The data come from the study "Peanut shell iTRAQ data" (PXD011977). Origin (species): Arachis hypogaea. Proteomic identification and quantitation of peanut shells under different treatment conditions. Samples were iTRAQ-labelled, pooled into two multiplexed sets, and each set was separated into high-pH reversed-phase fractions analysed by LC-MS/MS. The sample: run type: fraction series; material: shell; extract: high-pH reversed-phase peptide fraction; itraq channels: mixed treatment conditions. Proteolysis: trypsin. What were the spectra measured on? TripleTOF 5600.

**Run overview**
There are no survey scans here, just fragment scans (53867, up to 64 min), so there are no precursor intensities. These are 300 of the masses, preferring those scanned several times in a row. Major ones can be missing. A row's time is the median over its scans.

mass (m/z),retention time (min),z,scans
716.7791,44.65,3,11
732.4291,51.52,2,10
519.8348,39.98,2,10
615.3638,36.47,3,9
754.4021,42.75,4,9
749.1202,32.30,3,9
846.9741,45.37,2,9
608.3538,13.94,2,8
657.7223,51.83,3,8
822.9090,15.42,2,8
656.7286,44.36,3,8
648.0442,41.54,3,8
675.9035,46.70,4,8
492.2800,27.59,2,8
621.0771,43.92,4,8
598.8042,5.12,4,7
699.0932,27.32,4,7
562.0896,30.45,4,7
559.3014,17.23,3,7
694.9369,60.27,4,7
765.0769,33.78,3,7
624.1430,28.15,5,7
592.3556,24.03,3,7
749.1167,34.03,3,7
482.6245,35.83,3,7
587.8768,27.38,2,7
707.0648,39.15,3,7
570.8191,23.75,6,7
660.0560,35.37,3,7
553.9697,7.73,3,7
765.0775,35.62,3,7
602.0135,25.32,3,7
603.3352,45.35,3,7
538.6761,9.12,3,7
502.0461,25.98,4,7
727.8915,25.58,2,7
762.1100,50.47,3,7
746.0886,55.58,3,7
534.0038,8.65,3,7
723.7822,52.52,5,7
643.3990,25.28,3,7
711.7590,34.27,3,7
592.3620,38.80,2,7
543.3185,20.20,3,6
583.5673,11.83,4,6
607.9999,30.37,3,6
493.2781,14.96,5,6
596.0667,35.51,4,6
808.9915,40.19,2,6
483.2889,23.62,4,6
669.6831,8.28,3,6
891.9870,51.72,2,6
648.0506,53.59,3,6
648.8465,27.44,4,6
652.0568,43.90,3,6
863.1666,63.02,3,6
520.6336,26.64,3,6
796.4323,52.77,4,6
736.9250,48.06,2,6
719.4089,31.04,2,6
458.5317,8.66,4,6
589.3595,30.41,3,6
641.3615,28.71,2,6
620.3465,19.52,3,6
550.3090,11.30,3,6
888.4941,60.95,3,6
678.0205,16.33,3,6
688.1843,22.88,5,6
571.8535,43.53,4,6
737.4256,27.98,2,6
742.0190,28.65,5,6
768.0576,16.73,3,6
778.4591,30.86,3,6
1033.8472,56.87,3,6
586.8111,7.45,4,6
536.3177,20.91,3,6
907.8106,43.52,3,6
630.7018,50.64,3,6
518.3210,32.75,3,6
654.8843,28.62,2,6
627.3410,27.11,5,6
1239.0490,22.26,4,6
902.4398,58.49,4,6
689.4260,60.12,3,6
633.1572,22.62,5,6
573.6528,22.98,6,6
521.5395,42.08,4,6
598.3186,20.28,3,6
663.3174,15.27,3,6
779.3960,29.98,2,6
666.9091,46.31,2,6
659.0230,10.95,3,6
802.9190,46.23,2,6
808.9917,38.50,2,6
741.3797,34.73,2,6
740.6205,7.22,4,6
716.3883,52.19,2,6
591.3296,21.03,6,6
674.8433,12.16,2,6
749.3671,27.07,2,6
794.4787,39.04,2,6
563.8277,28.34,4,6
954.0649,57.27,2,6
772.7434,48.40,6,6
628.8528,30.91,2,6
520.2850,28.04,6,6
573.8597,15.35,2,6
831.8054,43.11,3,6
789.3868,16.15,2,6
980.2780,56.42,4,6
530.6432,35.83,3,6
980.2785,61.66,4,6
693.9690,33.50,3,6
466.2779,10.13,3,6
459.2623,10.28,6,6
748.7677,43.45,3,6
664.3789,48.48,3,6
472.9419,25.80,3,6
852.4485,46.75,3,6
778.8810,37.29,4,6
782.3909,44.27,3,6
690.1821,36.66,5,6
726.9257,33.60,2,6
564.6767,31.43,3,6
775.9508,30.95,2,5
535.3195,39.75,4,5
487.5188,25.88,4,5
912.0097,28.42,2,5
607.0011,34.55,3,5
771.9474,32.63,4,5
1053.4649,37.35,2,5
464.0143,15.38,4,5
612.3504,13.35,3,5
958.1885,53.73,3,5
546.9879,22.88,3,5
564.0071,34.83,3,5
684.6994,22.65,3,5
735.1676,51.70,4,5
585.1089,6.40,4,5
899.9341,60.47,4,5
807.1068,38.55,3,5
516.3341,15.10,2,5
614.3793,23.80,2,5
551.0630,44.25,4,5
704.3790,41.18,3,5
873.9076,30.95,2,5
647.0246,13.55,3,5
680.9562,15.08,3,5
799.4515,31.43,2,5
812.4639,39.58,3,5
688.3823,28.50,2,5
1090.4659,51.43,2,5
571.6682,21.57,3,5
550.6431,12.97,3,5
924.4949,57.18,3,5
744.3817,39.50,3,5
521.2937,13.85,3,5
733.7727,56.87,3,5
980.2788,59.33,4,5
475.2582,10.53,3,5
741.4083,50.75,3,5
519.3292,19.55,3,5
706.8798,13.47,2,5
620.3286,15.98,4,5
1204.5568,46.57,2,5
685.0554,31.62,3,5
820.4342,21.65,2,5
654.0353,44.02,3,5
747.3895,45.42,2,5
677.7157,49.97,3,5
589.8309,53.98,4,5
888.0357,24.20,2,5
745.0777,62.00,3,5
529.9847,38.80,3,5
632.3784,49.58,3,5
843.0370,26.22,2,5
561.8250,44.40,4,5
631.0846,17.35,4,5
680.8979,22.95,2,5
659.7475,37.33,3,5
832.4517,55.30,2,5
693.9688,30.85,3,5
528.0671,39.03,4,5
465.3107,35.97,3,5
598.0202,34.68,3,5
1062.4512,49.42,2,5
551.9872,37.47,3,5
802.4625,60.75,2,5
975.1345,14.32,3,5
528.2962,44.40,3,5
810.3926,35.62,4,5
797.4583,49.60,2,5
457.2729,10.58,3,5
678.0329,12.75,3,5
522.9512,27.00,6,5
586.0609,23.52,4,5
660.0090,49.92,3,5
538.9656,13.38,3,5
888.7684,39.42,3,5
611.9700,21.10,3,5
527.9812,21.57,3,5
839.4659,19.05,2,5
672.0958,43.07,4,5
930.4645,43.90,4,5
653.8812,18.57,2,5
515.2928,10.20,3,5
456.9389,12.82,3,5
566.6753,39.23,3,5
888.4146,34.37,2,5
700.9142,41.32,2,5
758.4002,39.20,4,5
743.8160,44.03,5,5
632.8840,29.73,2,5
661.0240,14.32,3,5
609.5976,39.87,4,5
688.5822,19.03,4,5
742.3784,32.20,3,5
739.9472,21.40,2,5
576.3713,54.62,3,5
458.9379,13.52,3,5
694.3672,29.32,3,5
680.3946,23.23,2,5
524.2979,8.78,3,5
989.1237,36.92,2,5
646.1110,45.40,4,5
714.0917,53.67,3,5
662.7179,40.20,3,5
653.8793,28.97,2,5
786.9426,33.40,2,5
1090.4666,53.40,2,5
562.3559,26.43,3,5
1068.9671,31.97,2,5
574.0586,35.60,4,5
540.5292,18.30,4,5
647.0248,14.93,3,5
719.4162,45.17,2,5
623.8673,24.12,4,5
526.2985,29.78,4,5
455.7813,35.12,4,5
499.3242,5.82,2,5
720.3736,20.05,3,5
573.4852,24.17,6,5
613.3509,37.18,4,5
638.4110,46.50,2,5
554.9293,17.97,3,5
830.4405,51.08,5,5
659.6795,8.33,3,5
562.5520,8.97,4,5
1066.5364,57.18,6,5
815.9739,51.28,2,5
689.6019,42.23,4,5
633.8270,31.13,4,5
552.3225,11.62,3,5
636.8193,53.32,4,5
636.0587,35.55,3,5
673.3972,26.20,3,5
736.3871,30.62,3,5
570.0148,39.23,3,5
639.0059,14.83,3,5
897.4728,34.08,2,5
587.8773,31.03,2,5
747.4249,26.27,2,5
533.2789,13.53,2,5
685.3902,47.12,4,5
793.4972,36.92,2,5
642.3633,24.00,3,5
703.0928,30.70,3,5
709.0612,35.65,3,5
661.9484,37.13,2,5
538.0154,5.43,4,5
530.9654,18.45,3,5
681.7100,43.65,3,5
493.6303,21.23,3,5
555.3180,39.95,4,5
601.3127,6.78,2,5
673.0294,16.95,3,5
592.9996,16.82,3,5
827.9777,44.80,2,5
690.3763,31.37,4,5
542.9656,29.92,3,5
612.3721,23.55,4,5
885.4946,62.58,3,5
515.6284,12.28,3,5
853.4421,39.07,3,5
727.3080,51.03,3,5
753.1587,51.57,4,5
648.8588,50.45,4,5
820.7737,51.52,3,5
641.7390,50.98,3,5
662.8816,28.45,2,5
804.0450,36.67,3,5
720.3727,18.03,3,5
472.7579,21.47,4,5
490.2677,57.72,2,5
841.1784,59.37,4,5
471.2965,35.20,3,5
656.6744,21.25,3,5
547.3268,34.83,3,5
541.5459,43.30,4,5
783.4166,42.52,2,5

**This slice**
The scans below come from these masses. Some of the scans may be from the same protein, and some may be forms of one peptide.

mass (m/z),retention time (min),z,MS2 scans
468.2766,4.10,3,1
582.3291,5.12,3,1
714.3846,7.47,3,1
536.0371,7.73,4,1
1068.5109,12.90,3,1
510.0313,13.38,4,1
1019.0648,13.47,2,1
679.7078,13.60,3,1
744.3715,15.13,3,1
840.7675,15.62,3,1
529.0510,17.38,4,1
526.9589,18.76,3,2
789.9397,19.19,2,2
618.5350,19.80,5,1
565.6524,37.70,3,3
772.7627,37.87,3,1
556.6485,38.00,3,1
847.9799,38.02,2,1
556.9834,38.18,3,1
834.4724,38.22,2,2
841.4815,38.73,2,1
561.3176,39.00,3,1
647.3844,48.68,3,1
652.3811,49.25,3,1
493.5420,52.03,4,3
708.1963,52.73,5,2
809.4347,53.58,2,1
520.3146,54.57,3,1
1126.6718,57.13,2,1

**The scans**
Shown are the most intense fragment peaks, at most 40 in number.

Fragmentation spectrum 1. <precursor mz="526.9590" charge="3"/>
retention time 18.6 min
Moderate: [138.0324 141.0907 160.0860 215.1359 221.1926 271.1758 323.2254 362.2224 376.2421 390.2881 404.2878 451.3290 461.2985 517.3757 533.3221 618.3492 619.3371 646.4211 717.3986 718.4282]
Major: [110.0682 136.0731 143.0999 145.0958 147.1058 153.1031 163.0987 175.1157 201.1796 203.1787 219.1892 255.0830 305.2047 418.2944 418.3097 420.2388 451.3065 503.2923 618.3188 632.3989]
Call: [iTRAQ8plex]-LVDETVN[Deamidated]SQLR - confident
Peak annotations:
* 175.1157 = y1
* 271.1758 = y2-NH3
* 418.2944 = b1
* 503.2923 = y4
* 618.3188 = y5
* 632.3989 = b3
* 717.3986 = y6

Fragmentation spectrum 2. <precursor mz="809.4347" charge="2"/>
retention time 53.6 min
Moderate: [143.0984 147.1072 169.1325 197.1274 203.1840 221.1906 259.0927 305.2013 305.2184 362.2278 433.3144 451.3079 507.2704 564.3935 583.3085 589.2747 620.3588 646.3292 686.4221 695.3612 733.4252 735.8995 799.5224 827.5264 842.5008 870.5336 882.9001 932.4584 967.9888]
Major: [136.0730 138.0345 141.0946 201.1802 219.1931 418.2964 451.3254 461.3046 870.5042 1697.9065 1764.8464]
Call: no peptide assigned

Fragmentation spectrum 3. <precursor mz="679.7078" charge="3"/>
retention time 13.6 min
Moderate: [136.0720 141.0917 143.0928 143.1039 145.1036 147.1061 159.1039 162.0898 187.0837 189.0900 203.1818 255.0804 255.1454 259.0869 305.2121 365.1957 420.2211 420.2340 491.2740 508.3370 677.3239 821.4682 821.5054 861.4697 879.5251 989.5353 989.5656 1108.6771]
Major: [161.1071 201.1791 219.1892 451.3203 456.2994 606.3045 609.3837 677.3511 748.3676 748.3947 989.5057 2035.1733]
Call: [iTRAQ8plex]-DAN[Deamidated]AALQINPDSAK[iTRAQ8plex] - confident
Peak annotations:
* 305.2121 = cleaved tag
* 420.2340 = b1
* 451.3203 = y1
* 491.2740 = b2
* 606.3045 = b3
* 609.3837 = y3
* 677.3511 = b4
* 748.3676 = b5
* 821.4682 = y5
* 861.4697 = b6
* 989.5353 = b7

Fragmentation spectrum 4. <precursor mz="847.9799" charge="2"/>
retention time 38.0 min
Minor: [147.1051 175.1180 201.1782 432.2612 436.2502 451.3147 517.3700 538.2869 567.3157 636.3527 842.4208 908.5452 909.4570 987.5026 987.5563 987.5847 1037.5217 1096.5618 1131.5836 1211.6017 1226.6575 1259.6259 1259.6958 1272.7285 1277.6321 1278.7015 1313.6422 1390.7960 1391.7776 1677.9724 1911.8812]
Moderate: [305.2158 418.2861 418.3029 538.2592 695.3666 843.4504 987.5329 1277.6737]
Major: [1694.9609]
Call: [iTRAQ8plex]-IVQGLNIDEFSR - fairly confident
Peak annotations:
* 175.1180 = y1
* 418.3029 = b1
* 517.3700 = b2
* 538.2592 = y4
* 1259.6259 = y11-H2O
* 1277.6321 = y11

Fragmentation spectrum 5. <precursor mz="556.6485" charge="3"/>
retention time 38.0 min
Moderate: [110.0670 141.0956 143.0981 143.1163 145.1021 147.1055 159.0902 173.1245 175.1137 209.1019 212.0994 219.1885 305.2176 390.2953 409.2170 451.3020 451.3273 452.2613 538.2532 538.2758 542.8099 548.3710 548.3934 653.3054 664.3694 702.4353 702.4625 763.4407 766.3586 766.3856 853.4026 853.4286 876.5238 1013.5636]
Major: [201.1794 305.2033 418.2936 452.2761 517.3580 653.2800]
Call: [iTRAQ8plex]-IVQGLSIDEFSR - confident
Peak annotations:
* 175.1137 = y1
* 390.2953 = a1
* 409.2170 = y3
* 418.2936 = b1
* 517.3580 = b2
* 538.2532 = y4
* 653.2800 = y5
* 702.4353 = b4
* 766.3586 = y6
* 853.4026 = y7

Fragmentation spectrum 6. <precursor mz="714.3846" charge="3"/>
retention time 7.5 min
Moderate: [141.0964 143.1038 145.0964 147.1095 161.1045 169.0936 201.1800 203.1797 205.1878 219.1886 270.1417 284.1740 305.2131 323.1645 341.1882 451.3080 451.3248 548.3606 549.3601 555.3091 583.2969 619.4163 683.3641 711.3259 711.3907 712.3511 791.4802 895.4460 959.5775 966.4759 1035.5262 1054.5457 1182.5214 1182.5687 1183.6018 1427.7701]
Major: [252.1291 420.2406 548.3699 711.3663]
Call: [iTRAQ8plex]-DYQPSASEPATAAPK[iTRAQ8plex] - confident
Peak annotations:
* 305.2131 = cleaved tag
* 420.2406 = b1
* 451.3248 = y1
* 548.3699 = y2
* 555.3091 = a2
* 583.2969 = b2
* 619.4163 = y3
* 683.3641 = a3
* 711.3663 = b3
* 791.4802 = y5
* 895.4460 = b5
* 959.5775 = y7
* 966.4759 = b6
* 1182.5687 = b8

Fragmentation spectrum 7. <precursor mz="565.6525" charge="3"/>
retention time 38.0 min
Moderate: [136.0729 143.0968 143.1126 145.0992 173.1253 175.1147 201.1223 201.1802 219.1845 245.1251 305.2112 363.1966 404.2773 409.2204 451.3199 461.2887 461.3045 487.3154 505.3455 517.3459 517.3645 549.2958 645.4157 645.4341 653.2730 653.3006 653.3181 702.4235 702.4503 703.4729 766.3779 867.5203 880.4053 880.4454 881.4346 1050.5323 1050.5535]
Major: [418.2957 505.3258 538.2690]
The same neutral mass as scan 4, at another charge and at about the same time. Shared peaks include that scan's b1, b2 and y4.
Call: [iTRAQ8plex]-IVQGLNIDEFSR - confident
Peak annotations:
* 245.1251 = y2-NH3
* 305.2112 = cleaved tag
* 409.2204 = y3
* 418.2957 = b1
* 517.3645 = b2
* 538.2690 = y4
* 645.4157 = b3
* 653.3006 = y5
* 702.4503 = b4
* 766.3779 = y6
* 880.4053 = y7
* 1050.5323 = y9

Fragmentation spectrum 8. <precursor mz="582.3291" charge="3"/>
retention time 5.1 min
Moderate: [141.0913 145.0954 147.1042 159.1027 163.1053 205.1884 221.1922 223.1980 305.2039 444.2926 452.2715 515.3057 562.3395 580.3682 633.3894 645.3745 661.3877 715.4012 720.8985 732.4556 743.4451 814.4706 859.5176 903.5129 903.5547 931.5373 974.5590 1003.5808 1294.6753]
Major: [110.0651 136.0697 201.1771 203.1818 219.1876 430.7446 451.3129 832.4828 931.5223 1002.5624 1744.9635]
Call: [iTRAQ8plex]-RAEAQAAYEK[iTRAQ8plex] - confident
Peak annotations:
* 430.7446 = b5^2+
* 451.3129 = y1
* 562.3395 = y2-H2O
* 580.3682 = y2
* 633.3894 = a3
* 661.3877 = b3
* 715.4012 = b4-NH3
* 814.4706 = y4
* 931.5223 = b6
* 1002.5624 = b7
* 1294.6753 = b9

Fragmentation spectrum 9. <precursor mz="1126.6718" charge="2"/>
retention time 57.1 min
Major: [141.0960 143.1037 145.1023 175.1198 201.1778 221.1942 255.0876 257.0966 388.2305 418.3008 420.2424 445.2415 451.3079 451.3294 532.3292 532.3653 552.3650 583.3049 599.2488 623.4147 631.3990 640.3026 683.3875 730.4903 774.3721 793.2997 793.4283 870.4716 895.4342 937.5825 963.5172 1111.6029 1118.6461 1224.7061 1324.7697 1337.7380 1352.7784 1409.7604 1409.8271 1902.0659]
Call: [iTRAQ8plex]-LNVVLGGAIWLEPNPISR - fairly confident
Peak annotations:
* 175.1198 = y1
* 418.3008 = b1
* 532.3292 = b2
* 631.3990 = b3
* 683.3875 = y6
* 730.4903 = b4
* 1111.6029 = y9
* 1409.7604 = y13

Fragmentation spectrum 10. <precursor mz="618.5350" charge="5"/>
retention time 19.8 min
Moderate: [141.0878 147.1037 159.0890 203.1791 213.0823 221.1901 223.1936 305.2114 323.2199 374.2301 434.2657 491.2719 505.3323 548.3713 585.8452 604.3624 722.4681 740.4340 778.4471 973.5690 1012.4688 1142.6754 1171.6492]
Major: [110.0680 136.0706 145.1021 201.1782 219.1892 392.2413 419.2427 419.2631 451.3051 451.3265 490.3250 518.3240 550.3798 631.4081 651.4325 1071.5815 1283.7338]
Call: [iTRAQ8plex]-NVIIWGNHSSTQYPDVNHATVK[iTRAQ8plex] - fairly confident
Peak annotations:
* 159.0890 = W immonium
* 305.2114 = cleaved tag
* 419.2631 = b1
* 451.3265 = y1
* 490.3250 = a2
* 518.3240 = b2
* 550.3798 = y2
* 631.4081 = b3
* 651.4325 = y3
* 722.4681 = y4
* 973.5690 = y6

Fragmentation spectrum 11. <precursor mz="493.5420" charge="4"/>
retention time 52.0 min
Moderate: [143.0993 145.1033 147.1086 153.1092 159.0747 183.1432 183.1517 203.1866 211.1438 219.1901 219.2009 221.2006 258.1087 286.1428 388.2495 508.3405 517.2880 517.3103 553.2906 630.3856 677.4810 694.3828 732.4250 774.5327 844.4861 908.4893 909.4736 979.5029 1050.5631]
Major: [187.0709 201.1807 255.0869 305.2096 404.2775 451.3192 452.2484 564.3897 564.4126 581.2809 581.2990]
Call: [iTRAQ8plex]-M[Oxidation]ELVDAAFPLLK[iTRAQ8plex] - confident
Peak annotations:
* 258.1087 = internal-DAA
* 286.1428 = internal-VDA
* 451.3192 = y1
* 452.2484 = b1
* 553.2906 = a2
* 564.4126 = y2
* 581.2990 = b2
* 630.3856 = y9-H2O^2+
* 677.4810 = y3
* 694.3828 = b3
* 774.5327 = y4
* 979.5029 = b6
* 1050.5631 = b7

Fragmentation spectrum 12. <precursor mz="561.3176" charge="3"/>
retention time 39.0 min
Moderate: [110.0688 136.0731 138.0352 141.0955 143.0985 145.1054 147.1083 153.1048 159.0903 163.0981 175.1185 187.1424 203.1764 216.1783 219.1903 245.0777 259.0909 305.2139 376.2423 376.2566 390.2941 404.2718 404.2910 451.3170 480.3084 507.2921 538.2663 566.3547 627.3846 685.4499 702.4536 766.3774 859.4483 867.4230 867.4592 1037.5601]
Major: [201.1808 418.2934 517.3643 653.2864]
Call: [iTRAQ8plex]-IVQGLTIDEFSR - confident
Peak annotations:
* 175.1185 = y1
* 245.0777 = internal-DE
* 305.2139 = cleaved tag
* 390.2941 = a1
* 418.2934 = b1
* 517.3643 = b2
* 538.2663 = y4
* 653.2864 = y5
* 702.4536 = b4
* 766.3774 = y6
* 867.4230 = y7

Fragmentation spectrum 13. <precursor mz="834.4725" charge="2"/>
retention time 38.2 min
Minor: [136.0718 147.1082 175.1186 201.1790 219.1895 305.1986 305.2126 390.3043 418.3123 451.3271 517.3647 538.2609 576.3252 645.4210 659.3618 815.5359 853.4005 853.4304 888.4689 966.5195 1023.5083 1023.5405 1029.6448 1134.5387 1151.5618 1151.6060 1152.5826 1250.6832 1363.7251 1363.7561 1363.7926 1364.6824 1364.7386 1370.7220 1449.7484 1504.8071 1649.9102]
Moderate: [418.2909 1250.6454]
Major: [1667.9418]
Same neutral mass as scan 5, at another charge and at about the same time. Recurring here: scan 5's b1, b2, y1, y4 and y7.
Call: [iTRAQ8plex]-IVQGLSIDEFSR - confident
Peak annotations:
* 175.1186 = y1
* 305.2126 = cleaved tag
* 390.3043 = a1
* 418.2909 = b1
* 517.3647 = b2
* 538.2609 = y4
* 645.4210 = b3
* 815.5359 = b5
* 853.4005 = y7
* 1023.5083 = y9
* 1134.5387 = y10-NH3
* 1151.5618 = y10
* 1250.6454 = y11

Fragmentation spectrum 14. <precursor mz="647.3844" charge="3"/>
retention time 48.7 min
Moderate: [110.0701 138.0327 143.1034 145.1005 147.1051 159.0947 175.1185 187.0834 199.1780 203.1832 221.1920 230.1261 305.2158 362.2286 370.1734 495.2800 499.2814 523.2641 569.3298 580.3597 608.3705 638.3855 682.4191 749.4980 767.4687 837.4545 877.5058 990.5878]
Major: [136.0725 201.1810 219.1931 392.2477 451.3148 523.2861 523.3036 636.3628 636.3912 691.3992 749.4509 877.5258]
Call: [iTRAQ8plex]-SMIIQILEQEK[iTRAQ8plex] - confident
Peak annotations:
* 392.2477 = b1
* 451.3148 = y1
* 495.2800 = a2
* 523.2861 = b2
* 523.3036 = y6-H2O^2+
* 580.3597 = y2
* 608.3705 = a3
* 636.3628 = b3
* 691.3992 = y3-NH3
* 749.4509 = b4
* 837.4545 = y4
* 877.5058 = b5
* 990.5878 = b6

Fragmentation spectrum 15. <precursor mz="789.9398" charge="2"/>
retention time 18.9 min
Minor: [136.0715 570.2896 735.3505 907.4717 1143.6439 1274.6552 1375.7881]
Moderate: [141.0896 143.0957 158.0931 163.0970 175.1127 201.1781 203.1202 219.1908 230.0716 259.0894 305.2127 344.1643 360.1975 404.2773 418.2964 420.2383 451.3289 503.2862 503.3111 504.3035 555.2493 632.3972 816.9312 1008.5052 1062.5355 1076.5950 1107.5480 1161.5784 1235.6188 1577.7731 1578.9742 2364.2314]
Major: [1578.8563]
The same neutral mass as scan 1, at another charge and at about the same time. Shared peaks include scan 1's b1, b3 and y4.
Call: [iTRAQ8plex]-LVDETVN[Deamidated]SQLR - tentative
Peak annotations:
* 158.0931 = y1-NH3
* 305.2127 = cleaved tag
* 418.2964 = b1
* 503.2862 = y4
* 632.3972 = b3
* 1076.5950 = b7
* 1161.5784 = y10
* 1274.6552 = b9-NH3

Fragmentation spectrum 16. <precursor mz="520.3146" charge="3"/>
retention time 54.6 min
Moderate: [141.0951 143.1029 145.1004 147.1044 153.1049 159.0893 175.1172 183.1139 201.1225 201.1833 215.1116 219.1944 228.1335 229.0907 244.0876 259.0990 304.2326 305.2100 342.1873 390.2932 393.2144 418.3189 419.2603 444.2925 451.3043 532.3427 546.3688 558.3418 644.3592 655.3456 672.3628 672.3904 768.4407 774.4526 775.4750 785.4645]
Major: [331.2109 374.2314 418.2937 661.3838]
Call: [iTRAQ8plex]-IQDILNNIVGR - confident
Peak annotations:
* 175.1172 = y1
* 215.1116 = y2-NH3
* 228.1335 = internal-LN
* 331.2109 = y3
* 418.2937 = b1
* 444.2925 = y4
* 558.3418 = y5
* 644.3592 = b3-NH3
* 655.3456 = y6-NH3
* 661.3838 = b3
* 672.3904 = y6
* 768.4407 = y7-NH3
* 774.4526 = b4
* 785.4645 = y7

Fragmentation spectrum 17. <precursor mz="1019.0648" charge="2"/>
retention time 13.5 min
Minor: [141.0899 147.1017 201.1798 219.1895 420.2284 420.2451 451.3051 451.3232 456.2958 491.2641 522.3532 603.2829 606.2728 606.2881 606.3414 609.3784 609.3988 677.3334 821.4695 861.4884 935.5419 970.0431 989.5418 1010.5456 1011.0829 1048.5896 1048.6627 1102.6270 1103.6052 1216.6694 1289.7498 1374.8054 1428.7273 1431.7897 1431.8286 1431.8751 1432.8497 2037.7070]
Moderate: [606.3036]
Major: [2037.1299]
The same neutral mass as scan 3, in a different charge state and at about the same time. Recurring here: scan 3's b1, b3, y1, y3 and y5.
Call: [iTRAQ8plex]-DAN[Deamidated]AALQINPDSAK[iTRAQ8plex] - confident
Peak annotations:
* 420.2451 = b1
* 451.3232 = y1
* 522.3532 = y2
* 606.3036 = b3
* 609.3784 = y3
* 677.3334 = b4
* 821.4695 = y5
* 1010.5456 = precursor-NH3^2+
* 1048.5896 = y7
* 1216.6694 = b9
* 1289.7498 = y9
* 1428.7273 = b11
* 1431.8286 = y11

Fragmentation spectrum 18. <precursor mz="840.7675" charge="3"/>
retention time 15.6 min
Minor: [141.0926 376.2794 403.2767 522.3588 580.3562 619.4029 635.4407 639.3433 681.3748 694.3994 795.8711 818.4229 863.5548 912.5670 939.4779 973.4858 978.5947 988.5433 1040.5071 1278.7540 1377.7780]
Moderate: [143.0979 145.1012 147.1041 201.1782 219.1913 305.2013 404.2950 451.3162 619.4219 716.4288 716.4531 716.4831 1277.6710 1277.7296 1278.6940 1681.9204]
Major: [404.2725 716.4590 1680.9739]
Call: [iTRAQ8plex]-STTSEETSSGSSSFFNEK[iTRAQ8plex] - fairly confident
Peak annotations:
* 451.3162 = y1
* 580.3562 = y2
* 681.3748 = b4
* 694.3994 = y3
* 988.5433 = y5
* 1040.5071 = b7

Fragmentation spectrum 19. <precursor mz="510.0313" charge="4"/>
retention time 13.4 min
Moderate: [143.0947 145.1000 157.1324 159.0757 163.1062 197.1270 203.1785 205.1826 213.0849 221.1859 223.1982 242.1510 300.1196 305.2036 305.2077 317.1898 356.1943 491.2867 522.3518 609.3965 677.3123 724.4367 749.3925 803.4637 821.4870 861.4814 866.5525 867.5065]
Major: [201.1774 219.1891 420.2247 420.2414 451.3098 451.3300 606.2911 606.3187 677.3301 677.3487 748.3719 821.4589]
The same neutral mass as scan 3, in a different charge state and at about the same time. The peaks in common include that scan's b1, b3, b4, b5, y1, y3 and y5.
Call: [iTRAQ8plex]-DAN[Deamidated]AALQINPDSAK[iTRAQ8plex] - fairly confident
Peak annotations:
* 300.1196 = internal-PDS
* 420.2414 = b1
* 451.3098 = y1
* 522.3518 = y2
* 606.2911 = b3
* 609.3965 = y3
* 677.3487 = b4
* 748.3719 = b5
* 803.4637 = y5-H2O
* 821.4589 = y5

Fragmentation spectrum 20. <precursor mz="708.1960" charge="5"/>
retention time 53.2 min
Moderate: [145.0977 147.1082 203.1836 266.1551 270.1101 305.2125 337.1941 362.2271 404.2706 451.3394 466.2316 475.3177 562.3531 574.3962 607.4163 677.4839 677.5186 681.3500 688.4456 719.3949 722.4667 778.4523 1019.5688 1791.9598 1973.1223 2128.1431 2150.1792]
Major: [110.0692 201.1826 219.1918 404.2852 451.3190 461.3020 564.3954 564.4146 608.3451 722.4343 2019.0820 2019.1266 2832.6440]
Call: [iTRAQ8plex]-GVM[Oxidation]LGPDQPVILHMLDIPPAAESLN[Deamidated]GVK[iTRAQ8plex] - leaning
Peak annotations:
* 110.0692 = H immonium
* 270.1101 = internal-GPD
* 305.2125 = cleaved tag
* 362.2271 = b1
* 451.3190 = y1
* 461.3020 = b2
* 466.2316 = internal-PPAAE
* 607.4163 = y3
* 608.3451 = b3
* 722.4343 = y4
* 778.4523 = b5
* 1791.9598 = b14-NH3
* 2019.0820 = b16-H2O
* 2150.1792 = b17

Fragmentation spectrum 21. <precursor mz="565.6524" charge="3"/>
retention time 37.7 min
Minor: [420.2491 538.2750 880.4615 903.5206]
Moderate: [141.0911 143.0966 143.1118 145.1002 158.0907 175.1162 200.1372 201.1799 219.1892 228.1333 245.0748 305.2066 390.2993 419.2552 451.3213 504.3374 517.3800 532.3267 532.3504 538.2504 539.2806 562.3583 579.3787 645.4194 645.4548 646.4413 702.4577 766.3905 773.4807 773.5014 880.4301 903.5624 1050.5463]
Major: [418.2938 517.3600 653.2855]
The same precursor as scan 7 and at about the same time. The peaks in common include that scan's b1, b2, b3 and y5.
Call: [iTRAQ8plex]-IVQGLNIDEFSR - confident
Peak annotations:
* 158.0907 = y1-NH3
* 175.1162 = y1
* 200.1372 = internal-VQ-CO
* 228.1333 = internal-VQ
* 245.0748 = internal-DE
* 390.2993 = a1
* 418.2938 = b1
* 517.3600 = b2
* 538.2504 = y4
* 645.4194 = b3
* 653.2855 = y5

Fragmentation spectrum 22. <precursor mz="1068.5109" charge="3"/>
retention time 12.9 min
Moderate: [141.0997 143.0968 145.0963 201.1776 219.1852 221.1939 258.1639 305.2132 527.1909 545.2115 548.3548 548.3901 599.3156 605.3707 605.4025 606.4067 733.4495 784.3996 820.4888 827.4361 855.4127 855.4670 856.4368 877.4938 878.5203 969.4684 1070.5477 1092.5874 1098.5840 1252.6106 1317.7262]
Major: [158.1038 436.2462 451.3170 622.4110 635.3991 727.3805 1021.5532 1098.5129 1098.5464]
Call: [iTRAQ8plex]-MYQGAGGEPGGSMDEDGPAAGSGSGAGPK[iTRAQ8plex] - confident
Peak annotations:
* 305.2132 = cleaved tag
* 436.2462 = b1
* 451.3170 = y1
* 599.3156 = b2
* 605.4025 = y3
* 727.3805 = b3
* 733.4495 = y5
* 784.3996 = b4
* 820.4888 = y6
* 877.4938 = y7
* 969.4684 = b7
* 1021.5532 = y9
* 1092.5874 = y10
* 1098.5129 = b8
* 1252.6106 = b10
* 1317.7262 = y13

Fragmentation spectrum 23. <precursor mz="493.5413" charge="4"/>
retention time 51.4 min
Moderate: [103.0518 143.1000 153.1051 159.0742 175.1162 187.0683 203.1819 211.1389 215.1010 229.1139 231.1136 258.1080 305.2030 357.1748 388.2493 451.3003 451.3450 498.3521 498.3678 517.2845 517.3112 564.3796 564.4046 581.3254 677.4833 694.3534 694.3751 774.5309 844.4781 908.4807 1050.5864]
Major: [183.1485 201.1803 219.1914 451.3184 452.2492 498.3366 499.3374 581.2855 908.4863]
The same precursor as scan 11. The peaks in common include that scan's b1, b2, b3, y1, y2, y3 and y4.
Call: [iTRAQ8plex]-M[Oxidation]ELVDAAFPLLK[iTRAQ8plex] - confident
Peak annotations:
* 258.1080 = internal-DAA
* 357.1748 = internal-VDAA
* 451.3184 = y1
* 452.2492 = b1
* 564.4046 = y2
* 581.2855 = b2
* 677.4833 = y3
* 694.3751 = b3
* 774.5309 = y4
* 844.4781 = b5-CH4SO
* 908.4807 = b5

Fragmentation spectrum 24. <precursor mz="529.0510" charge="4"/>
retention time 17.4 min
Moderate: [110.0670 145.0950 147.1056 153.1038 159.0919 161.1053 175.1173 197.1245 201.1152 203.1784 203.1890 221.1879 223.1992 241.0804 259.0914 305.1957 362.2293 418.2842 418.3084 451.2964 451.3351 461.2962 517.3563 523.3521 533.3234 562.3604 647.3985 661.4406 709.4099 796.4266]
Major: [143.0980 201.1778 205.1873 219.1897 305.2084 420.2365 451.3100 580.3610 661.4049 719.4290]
Call: [iTRAQ8plex]-KLDLTAEELSEEK[iTRAQ8plex] - doubtful or K[iTRAQ8plex]LDLTAEELSEEK[iTRAQ8plex] - doubtful
The site of the modification is ambiguous.
Peak annotations (top candidate):
* 451.3100 = y1
* 562.3604 = y2-H2O
* 580.3610 = y2
* 709.4099 = y3
* 796.4266 = y4

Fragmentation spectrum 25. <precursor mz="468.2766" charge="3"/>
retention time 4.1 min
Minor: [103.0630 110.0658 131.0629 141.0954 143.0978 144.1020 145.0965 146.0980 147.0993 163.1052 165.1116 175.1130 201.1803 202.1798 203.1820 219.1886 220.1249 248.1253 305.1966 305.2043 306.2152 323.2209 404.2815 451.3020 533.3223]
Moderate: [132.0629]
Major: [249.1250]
Call: unknown

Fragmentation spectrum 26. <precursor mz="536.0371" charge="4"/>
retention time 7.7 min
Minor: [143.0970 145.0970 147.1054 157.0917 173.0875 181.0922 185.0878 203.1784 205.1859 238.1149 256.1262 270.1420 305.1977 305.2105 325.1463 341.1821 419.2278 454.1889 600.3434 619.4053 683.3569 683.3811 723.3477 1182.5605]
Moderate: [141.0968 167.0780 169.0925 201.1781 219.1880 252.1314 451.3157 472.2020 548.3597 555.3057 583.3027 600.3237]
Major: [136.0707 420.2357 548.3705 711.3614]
Same neutral mass as scan 6, in a different charge state and at about the same time. Recurring here: that scan's b1, b2, b3, b8, y1, y2 and y3.
Call: [iTRAQ8plex]-DYQPSASEPATAAPK[iTRAQ8plex] - confident
Peak annotations:
* 270.1420 = internal-PAT
* 305.2105 = cleaved tag
* 341.1821 = internal-PATA
* 420.2357 = b1
* 451.3157 = y1
* 472.2020 = internal-PSASE
* 548.3705 = y2
* 555.3057 = a2
* 583.3027 = b2
* 619.4053 = y3
* 683.3569 = a3
* 711.3614 = b3
* 1182.5605 = b8

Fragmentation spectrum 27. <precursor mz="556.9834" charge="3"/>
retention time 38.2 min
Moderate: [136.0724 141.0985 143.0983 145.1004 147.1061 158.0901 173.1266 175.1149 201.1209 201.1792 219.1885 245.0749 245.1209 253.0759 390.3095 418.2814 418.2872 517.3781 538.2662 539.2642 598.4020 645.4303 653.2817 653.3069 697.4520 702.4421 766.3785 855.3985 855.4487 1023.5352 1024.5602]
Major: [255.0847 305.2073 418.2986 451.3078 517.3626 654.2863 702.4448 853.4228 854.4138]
Call: [iTRAQ8plex]-IVQGLSIDEFSR as its M+1 isotope - confident
Peak annotations:
* 158.0901 = y1-NH3
* 245.1209 = y2-NH3
* 390.3095 = a1
* 418.2986 = b1
* 517.3626 = b2
* 538.2662 = y4
* 539.2642 = y4 M+1
* 645.4303 = b3
* 653.2817 = y5
* 654.2863 = y5 M+1
* 702.4448 = b4
* 766.3785 = y6

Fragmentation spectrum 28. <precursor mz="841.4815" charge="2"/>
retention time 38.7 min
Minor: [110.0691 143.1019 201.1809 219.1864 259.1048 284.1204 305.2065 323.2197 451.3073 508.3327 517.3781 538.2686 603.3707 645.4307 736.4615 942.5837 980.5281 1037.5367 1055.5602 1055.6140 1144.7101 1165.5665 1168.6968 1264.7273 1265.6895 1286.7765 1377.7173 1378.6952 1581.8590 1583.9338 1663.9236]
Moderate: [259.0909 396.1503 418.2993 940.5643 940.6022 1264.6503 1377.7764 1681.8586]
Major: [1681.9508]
Call: [iTRAQ8plex]-IVQGLTIDEFSR - fairly confident
Peak annotations:
* 418.2993 = b1
* 517.3781 = b2
* 538.2686 = y4
* 645.4307 = b3
* 980.5281 = y8
* 1037.5367 = y9
* 1144.7101 = b8
* 1264.6503 = y11
* 1681.9508 = precursor

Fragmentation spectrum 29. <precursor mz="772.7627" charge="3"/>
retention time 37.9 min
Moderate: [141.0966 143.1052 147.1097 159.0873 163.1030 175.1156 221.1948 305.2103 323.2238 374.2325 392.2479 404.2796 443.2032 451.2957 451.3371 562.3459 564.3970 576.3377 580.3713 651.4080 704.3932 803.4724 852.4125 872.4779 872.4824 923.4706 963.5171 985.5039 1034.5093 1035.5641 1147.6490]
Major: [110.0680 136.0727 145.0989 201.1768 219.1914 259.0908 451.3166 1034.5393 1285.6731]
Call: [iTRAQ8plex]-VGDQVC[Carbamidomethyl]ALLAGGGYAEK[iTRAQ8plex] - confident
Peak annotations:
* 404.2796 = b1
* 451.3166 = y1
* 562.3459 = y2-H2O
* 576.3377 = b3
* 580.3713 = y2
* 651.4080 = y3
* 704.3932 = b4
* 803.4724 = b5
* 1034.5093 = b7

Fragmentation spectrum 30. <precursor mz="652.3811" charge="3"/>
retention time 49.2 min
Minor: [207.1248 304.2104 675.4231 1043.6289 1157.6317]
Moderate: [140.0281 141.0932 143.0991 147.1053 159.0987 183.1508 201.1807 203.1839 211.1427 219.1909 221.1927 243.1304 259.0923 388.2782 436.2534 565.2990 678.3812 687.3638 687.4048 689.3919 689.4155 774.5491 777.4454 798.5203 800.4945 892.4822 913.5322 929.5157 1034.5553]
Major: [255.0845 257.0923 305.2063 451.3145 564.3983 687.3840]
Against scan 23, this peptide measures about 16.01 Da lighter. The peaks in common include that scan's y1, y2 and y4. Shifted by that mass: scan 23's b5 to 892.4822.
Call: [iTRAQ8plex]-MELVDAAFPLLK[iTRAQ8plex] - confident
Peak annotations:
* 436.2534 = b1
* 451.3145 = y1
* 564.3983 = y2
* 565.2990 = b2
* 678.3812 = b3
* 774.5491 = y4
* 777.4454 = b4
* 892.4822 = b5
* 1034.5553 = b7

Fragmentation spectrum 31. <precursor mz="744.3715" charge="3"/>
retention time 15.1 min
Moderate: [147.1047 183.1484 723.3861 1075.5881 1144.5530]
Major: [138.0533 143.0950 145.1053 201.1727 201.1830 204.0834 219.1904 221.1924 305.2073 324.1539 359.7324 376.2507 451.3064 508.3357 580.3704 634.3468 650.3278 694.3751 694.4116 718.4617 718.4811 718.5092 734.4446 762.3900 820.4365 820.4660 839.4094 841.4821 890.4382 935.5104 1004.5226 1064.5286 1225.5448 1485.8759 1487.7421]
Call: [iTRAQ8plex]-SEETSSGSSSFFNEK[iTRAQ8plex] - fairly confident
Peak annotations:
* 580.3704 = y2
* 650.3278 = b3
* 694.4116 = y3
* 841.4821 = y4
* 1075.5881 = y6
* 1225.5448 = b10-H2O

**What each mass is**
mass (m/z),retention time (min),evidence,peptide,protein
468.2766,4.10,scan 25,unknown,-
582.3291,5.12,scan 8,[iTRAQ8plex]-RAEAQAAYEK[iTRAQ8plex],STI1 domain-containing protein (A0A445ERB3)
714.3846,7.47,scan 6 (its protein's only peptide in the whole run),[iTRAQ8plex]-DYQPSASEPATAAPK[iTRAQ8plex],Acetyltransferase component of pyruvate dehydrogenase complex (A0A445BMH1) (rests on one peptide)
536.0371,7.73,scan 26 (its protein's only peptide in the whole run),[iTRAQ8plex]-DYQPSASEPATAAPK[iTRAQ8plex],Acetyltransferase component of pyruvate dehydrogenase complex (A0A445BMH1) (rests on one peptide)
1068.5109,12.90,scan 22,[iTRAQ8plex]-MYQGAGGEPGGSMDEDGPAAGSGSGAGPK[iTRAQ8plex],Heat shock cognate 70 kDa protein (A0A445A9Y6)
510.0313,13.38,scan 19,[iTRAQ8plex]-DAN[Deamidated]AALQINPDSAK[iTRAQ8plex],STI1 domain-containing protein (A0A445ERB3)
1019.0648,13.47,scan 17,[iTRAQ8plex]-DAN[Deamidated]AALQINPDSAK[iTRAQ8plex],STI1 domain-containing protein (A0A445ERB3)
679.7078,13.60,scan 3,[iTRAQ8plex]-DAN[Deamidated]AALQINPDSAK[iTRAQ8plex],STI1 domain-containing protein (A0A445ERB3)
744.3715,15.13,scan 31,[iTRAQ8plex]-SEETSSGSSSFFNEK[iTRAQ8plex],Cyanobacterial aminoacyl-tRNA synthetase CAAD domain-containing protein (A0A444WW96)
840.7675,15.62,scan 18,[iTRAQ8plex]-STTSEETSSGSSSFFNEK[iTRAQ8plex],Cyanobacterial aminoacyl-tRNA synthetase CAAD domain-containing protein (A0A444WW96)
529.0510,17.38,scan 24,[iTRAQ8plex]-KLDLTAEELSEEK[iTRAQ8plex] (only a guess),"Malate dehydrogenase (A0A445BI73), if the peptide is right"
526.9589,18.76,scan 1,[iTRAQ8plex]-LVDETVN[Deamidated]SQLR,Eukaryotic translation initiation factor 3 subunit L (A0A444X6U8)
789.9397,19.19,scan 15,[iTRAQ8plex]-LVDETVN[Deamidated]SQLR (uncertain),"Eukaryotic translation initiation factor 3 subunit L (A0A444X6U8), if the peptide is right"
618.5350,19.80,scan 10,[iTRAQ8plex]-NVIIWGNHSSTQYPDVNHATVK[iTRAQ8plex],Malate dehydrogenase (A0A445BI73)
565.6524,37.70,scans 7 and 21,[iTRAQ8plex]-IVQGLNIDEFSR,Malate dehydrogenase (A0A445BI73)
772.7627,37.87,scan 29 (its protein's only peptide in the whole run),[iTRAQ8plex]-VGDQVC[Carbamidomethyl]ALLAGGGYAEK[iTRAQ8plex],Enoyl reductase (ER) domain-containing protein (A0A444WY58) (rests on one peptide)
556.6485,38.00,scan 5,[iTRAQ8plex]-IVQGLSIDEFSR,a variant or close relative of Malate dehydrogenase (A0A445BI73)
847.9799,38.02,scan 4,[iTRAQ8plex]-IVQGLNIDEFSR,Malate dehydrogenase (A0A445BI73)
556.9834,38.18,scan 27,[iTRAQ8plex]-IVQGLSIDEFSR as its M+1 isotope,a variant or close relative of Malate dehydrogenase (A0A445BI73)
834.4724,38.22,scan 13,[iTRAQ8plex]-IVQGLSIDEFSR,a variant or close relative of Malate dehydrogenase (A0A445BI73)
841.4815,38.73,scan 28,[iTRAQ8plex]-IVQGLTIDEFSR,a variant or close relative of Malate dehydrogenase (A0A445BI73)
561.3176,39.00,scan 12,[iTRAQ8plex]-IVQGLTIDEFSR,a variant or close relative of Malate dehydrogenase (A0A445BI73)
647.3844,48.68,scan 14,[iTRAQ8plex]-SMIIQILEQEK[iTRAQ8plex],Eukaryotic translation initiation factor 3 subunit L (A0A444X6U8)
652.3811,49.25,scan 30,[iTRAQ8plex]-MELVDAAFPLLK[iTRAQ8plex],Malate dehydrogenase (A0A445BI73)
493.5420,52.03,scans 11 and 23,[iTRAQ8plex]-M[Oxidation]ELVDAAFPLLK[iTRAQ8plex],Malate dehydrogenase (A0A445BI73)
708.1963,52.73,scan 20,[iTRAQ8plex]-GVM[Oxidation]LGPDQPVILHMLDIPPAAESLN[Deamidated]GVK[iTRAQ8plex] (uncertain),"a variant or close relative of Malate dehydrogenase (A0A445BI73), if the peptide is right"
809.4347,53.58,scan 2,unknown,-
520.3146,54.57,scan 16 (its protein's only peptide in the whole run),[iTRAQ8plex]-IQDILNNIVGR,Glutaredoxin domain-containing protein (A0A445DXB7) (rests on one peptide)
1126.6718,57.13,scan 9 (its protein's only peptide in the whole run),[iTRAQ8plex]-LNVVLGGAIWLEPNPISR,DJ-1/PfpI domain-containing protein (A0A445DQ50) (rests on one peptide)

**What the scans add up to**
- Scans 1 and 14: 2 peptides of Eukaryotic translation initiation factor 3 subunit L (Ahy_A10g048141, A0A444X6U8). These scans cover residues 199-209 and 346-356 of its 524 residues. Scan 15 may belong here too.
- Scans 3, 8, 17 and 19: 2 peptides of STI1 domain-containing protein (Ahy_A01g002628, A0A445ERB3). These scans cover residues 174-187 and 262-271 of its 389 residues.
- Scans 4, 5, 7, 10, 11, 12, 13, 21, 23, 27, 28 and 30: 5 peptides of Malate dehydrogenase (Ahy_A09g043413, A0A445BI73) or of its close relatives. Scans 20 and 24 may belong here too.
- Scans 18 and 31: 2 peptides of Cyanobacterial aminoacyl-tRNA synthetase CAAD domain-containing protein (Ahy_Scaffold1g107513, A0A444WW96). These scans cover residues 48-65 of its 197 residues.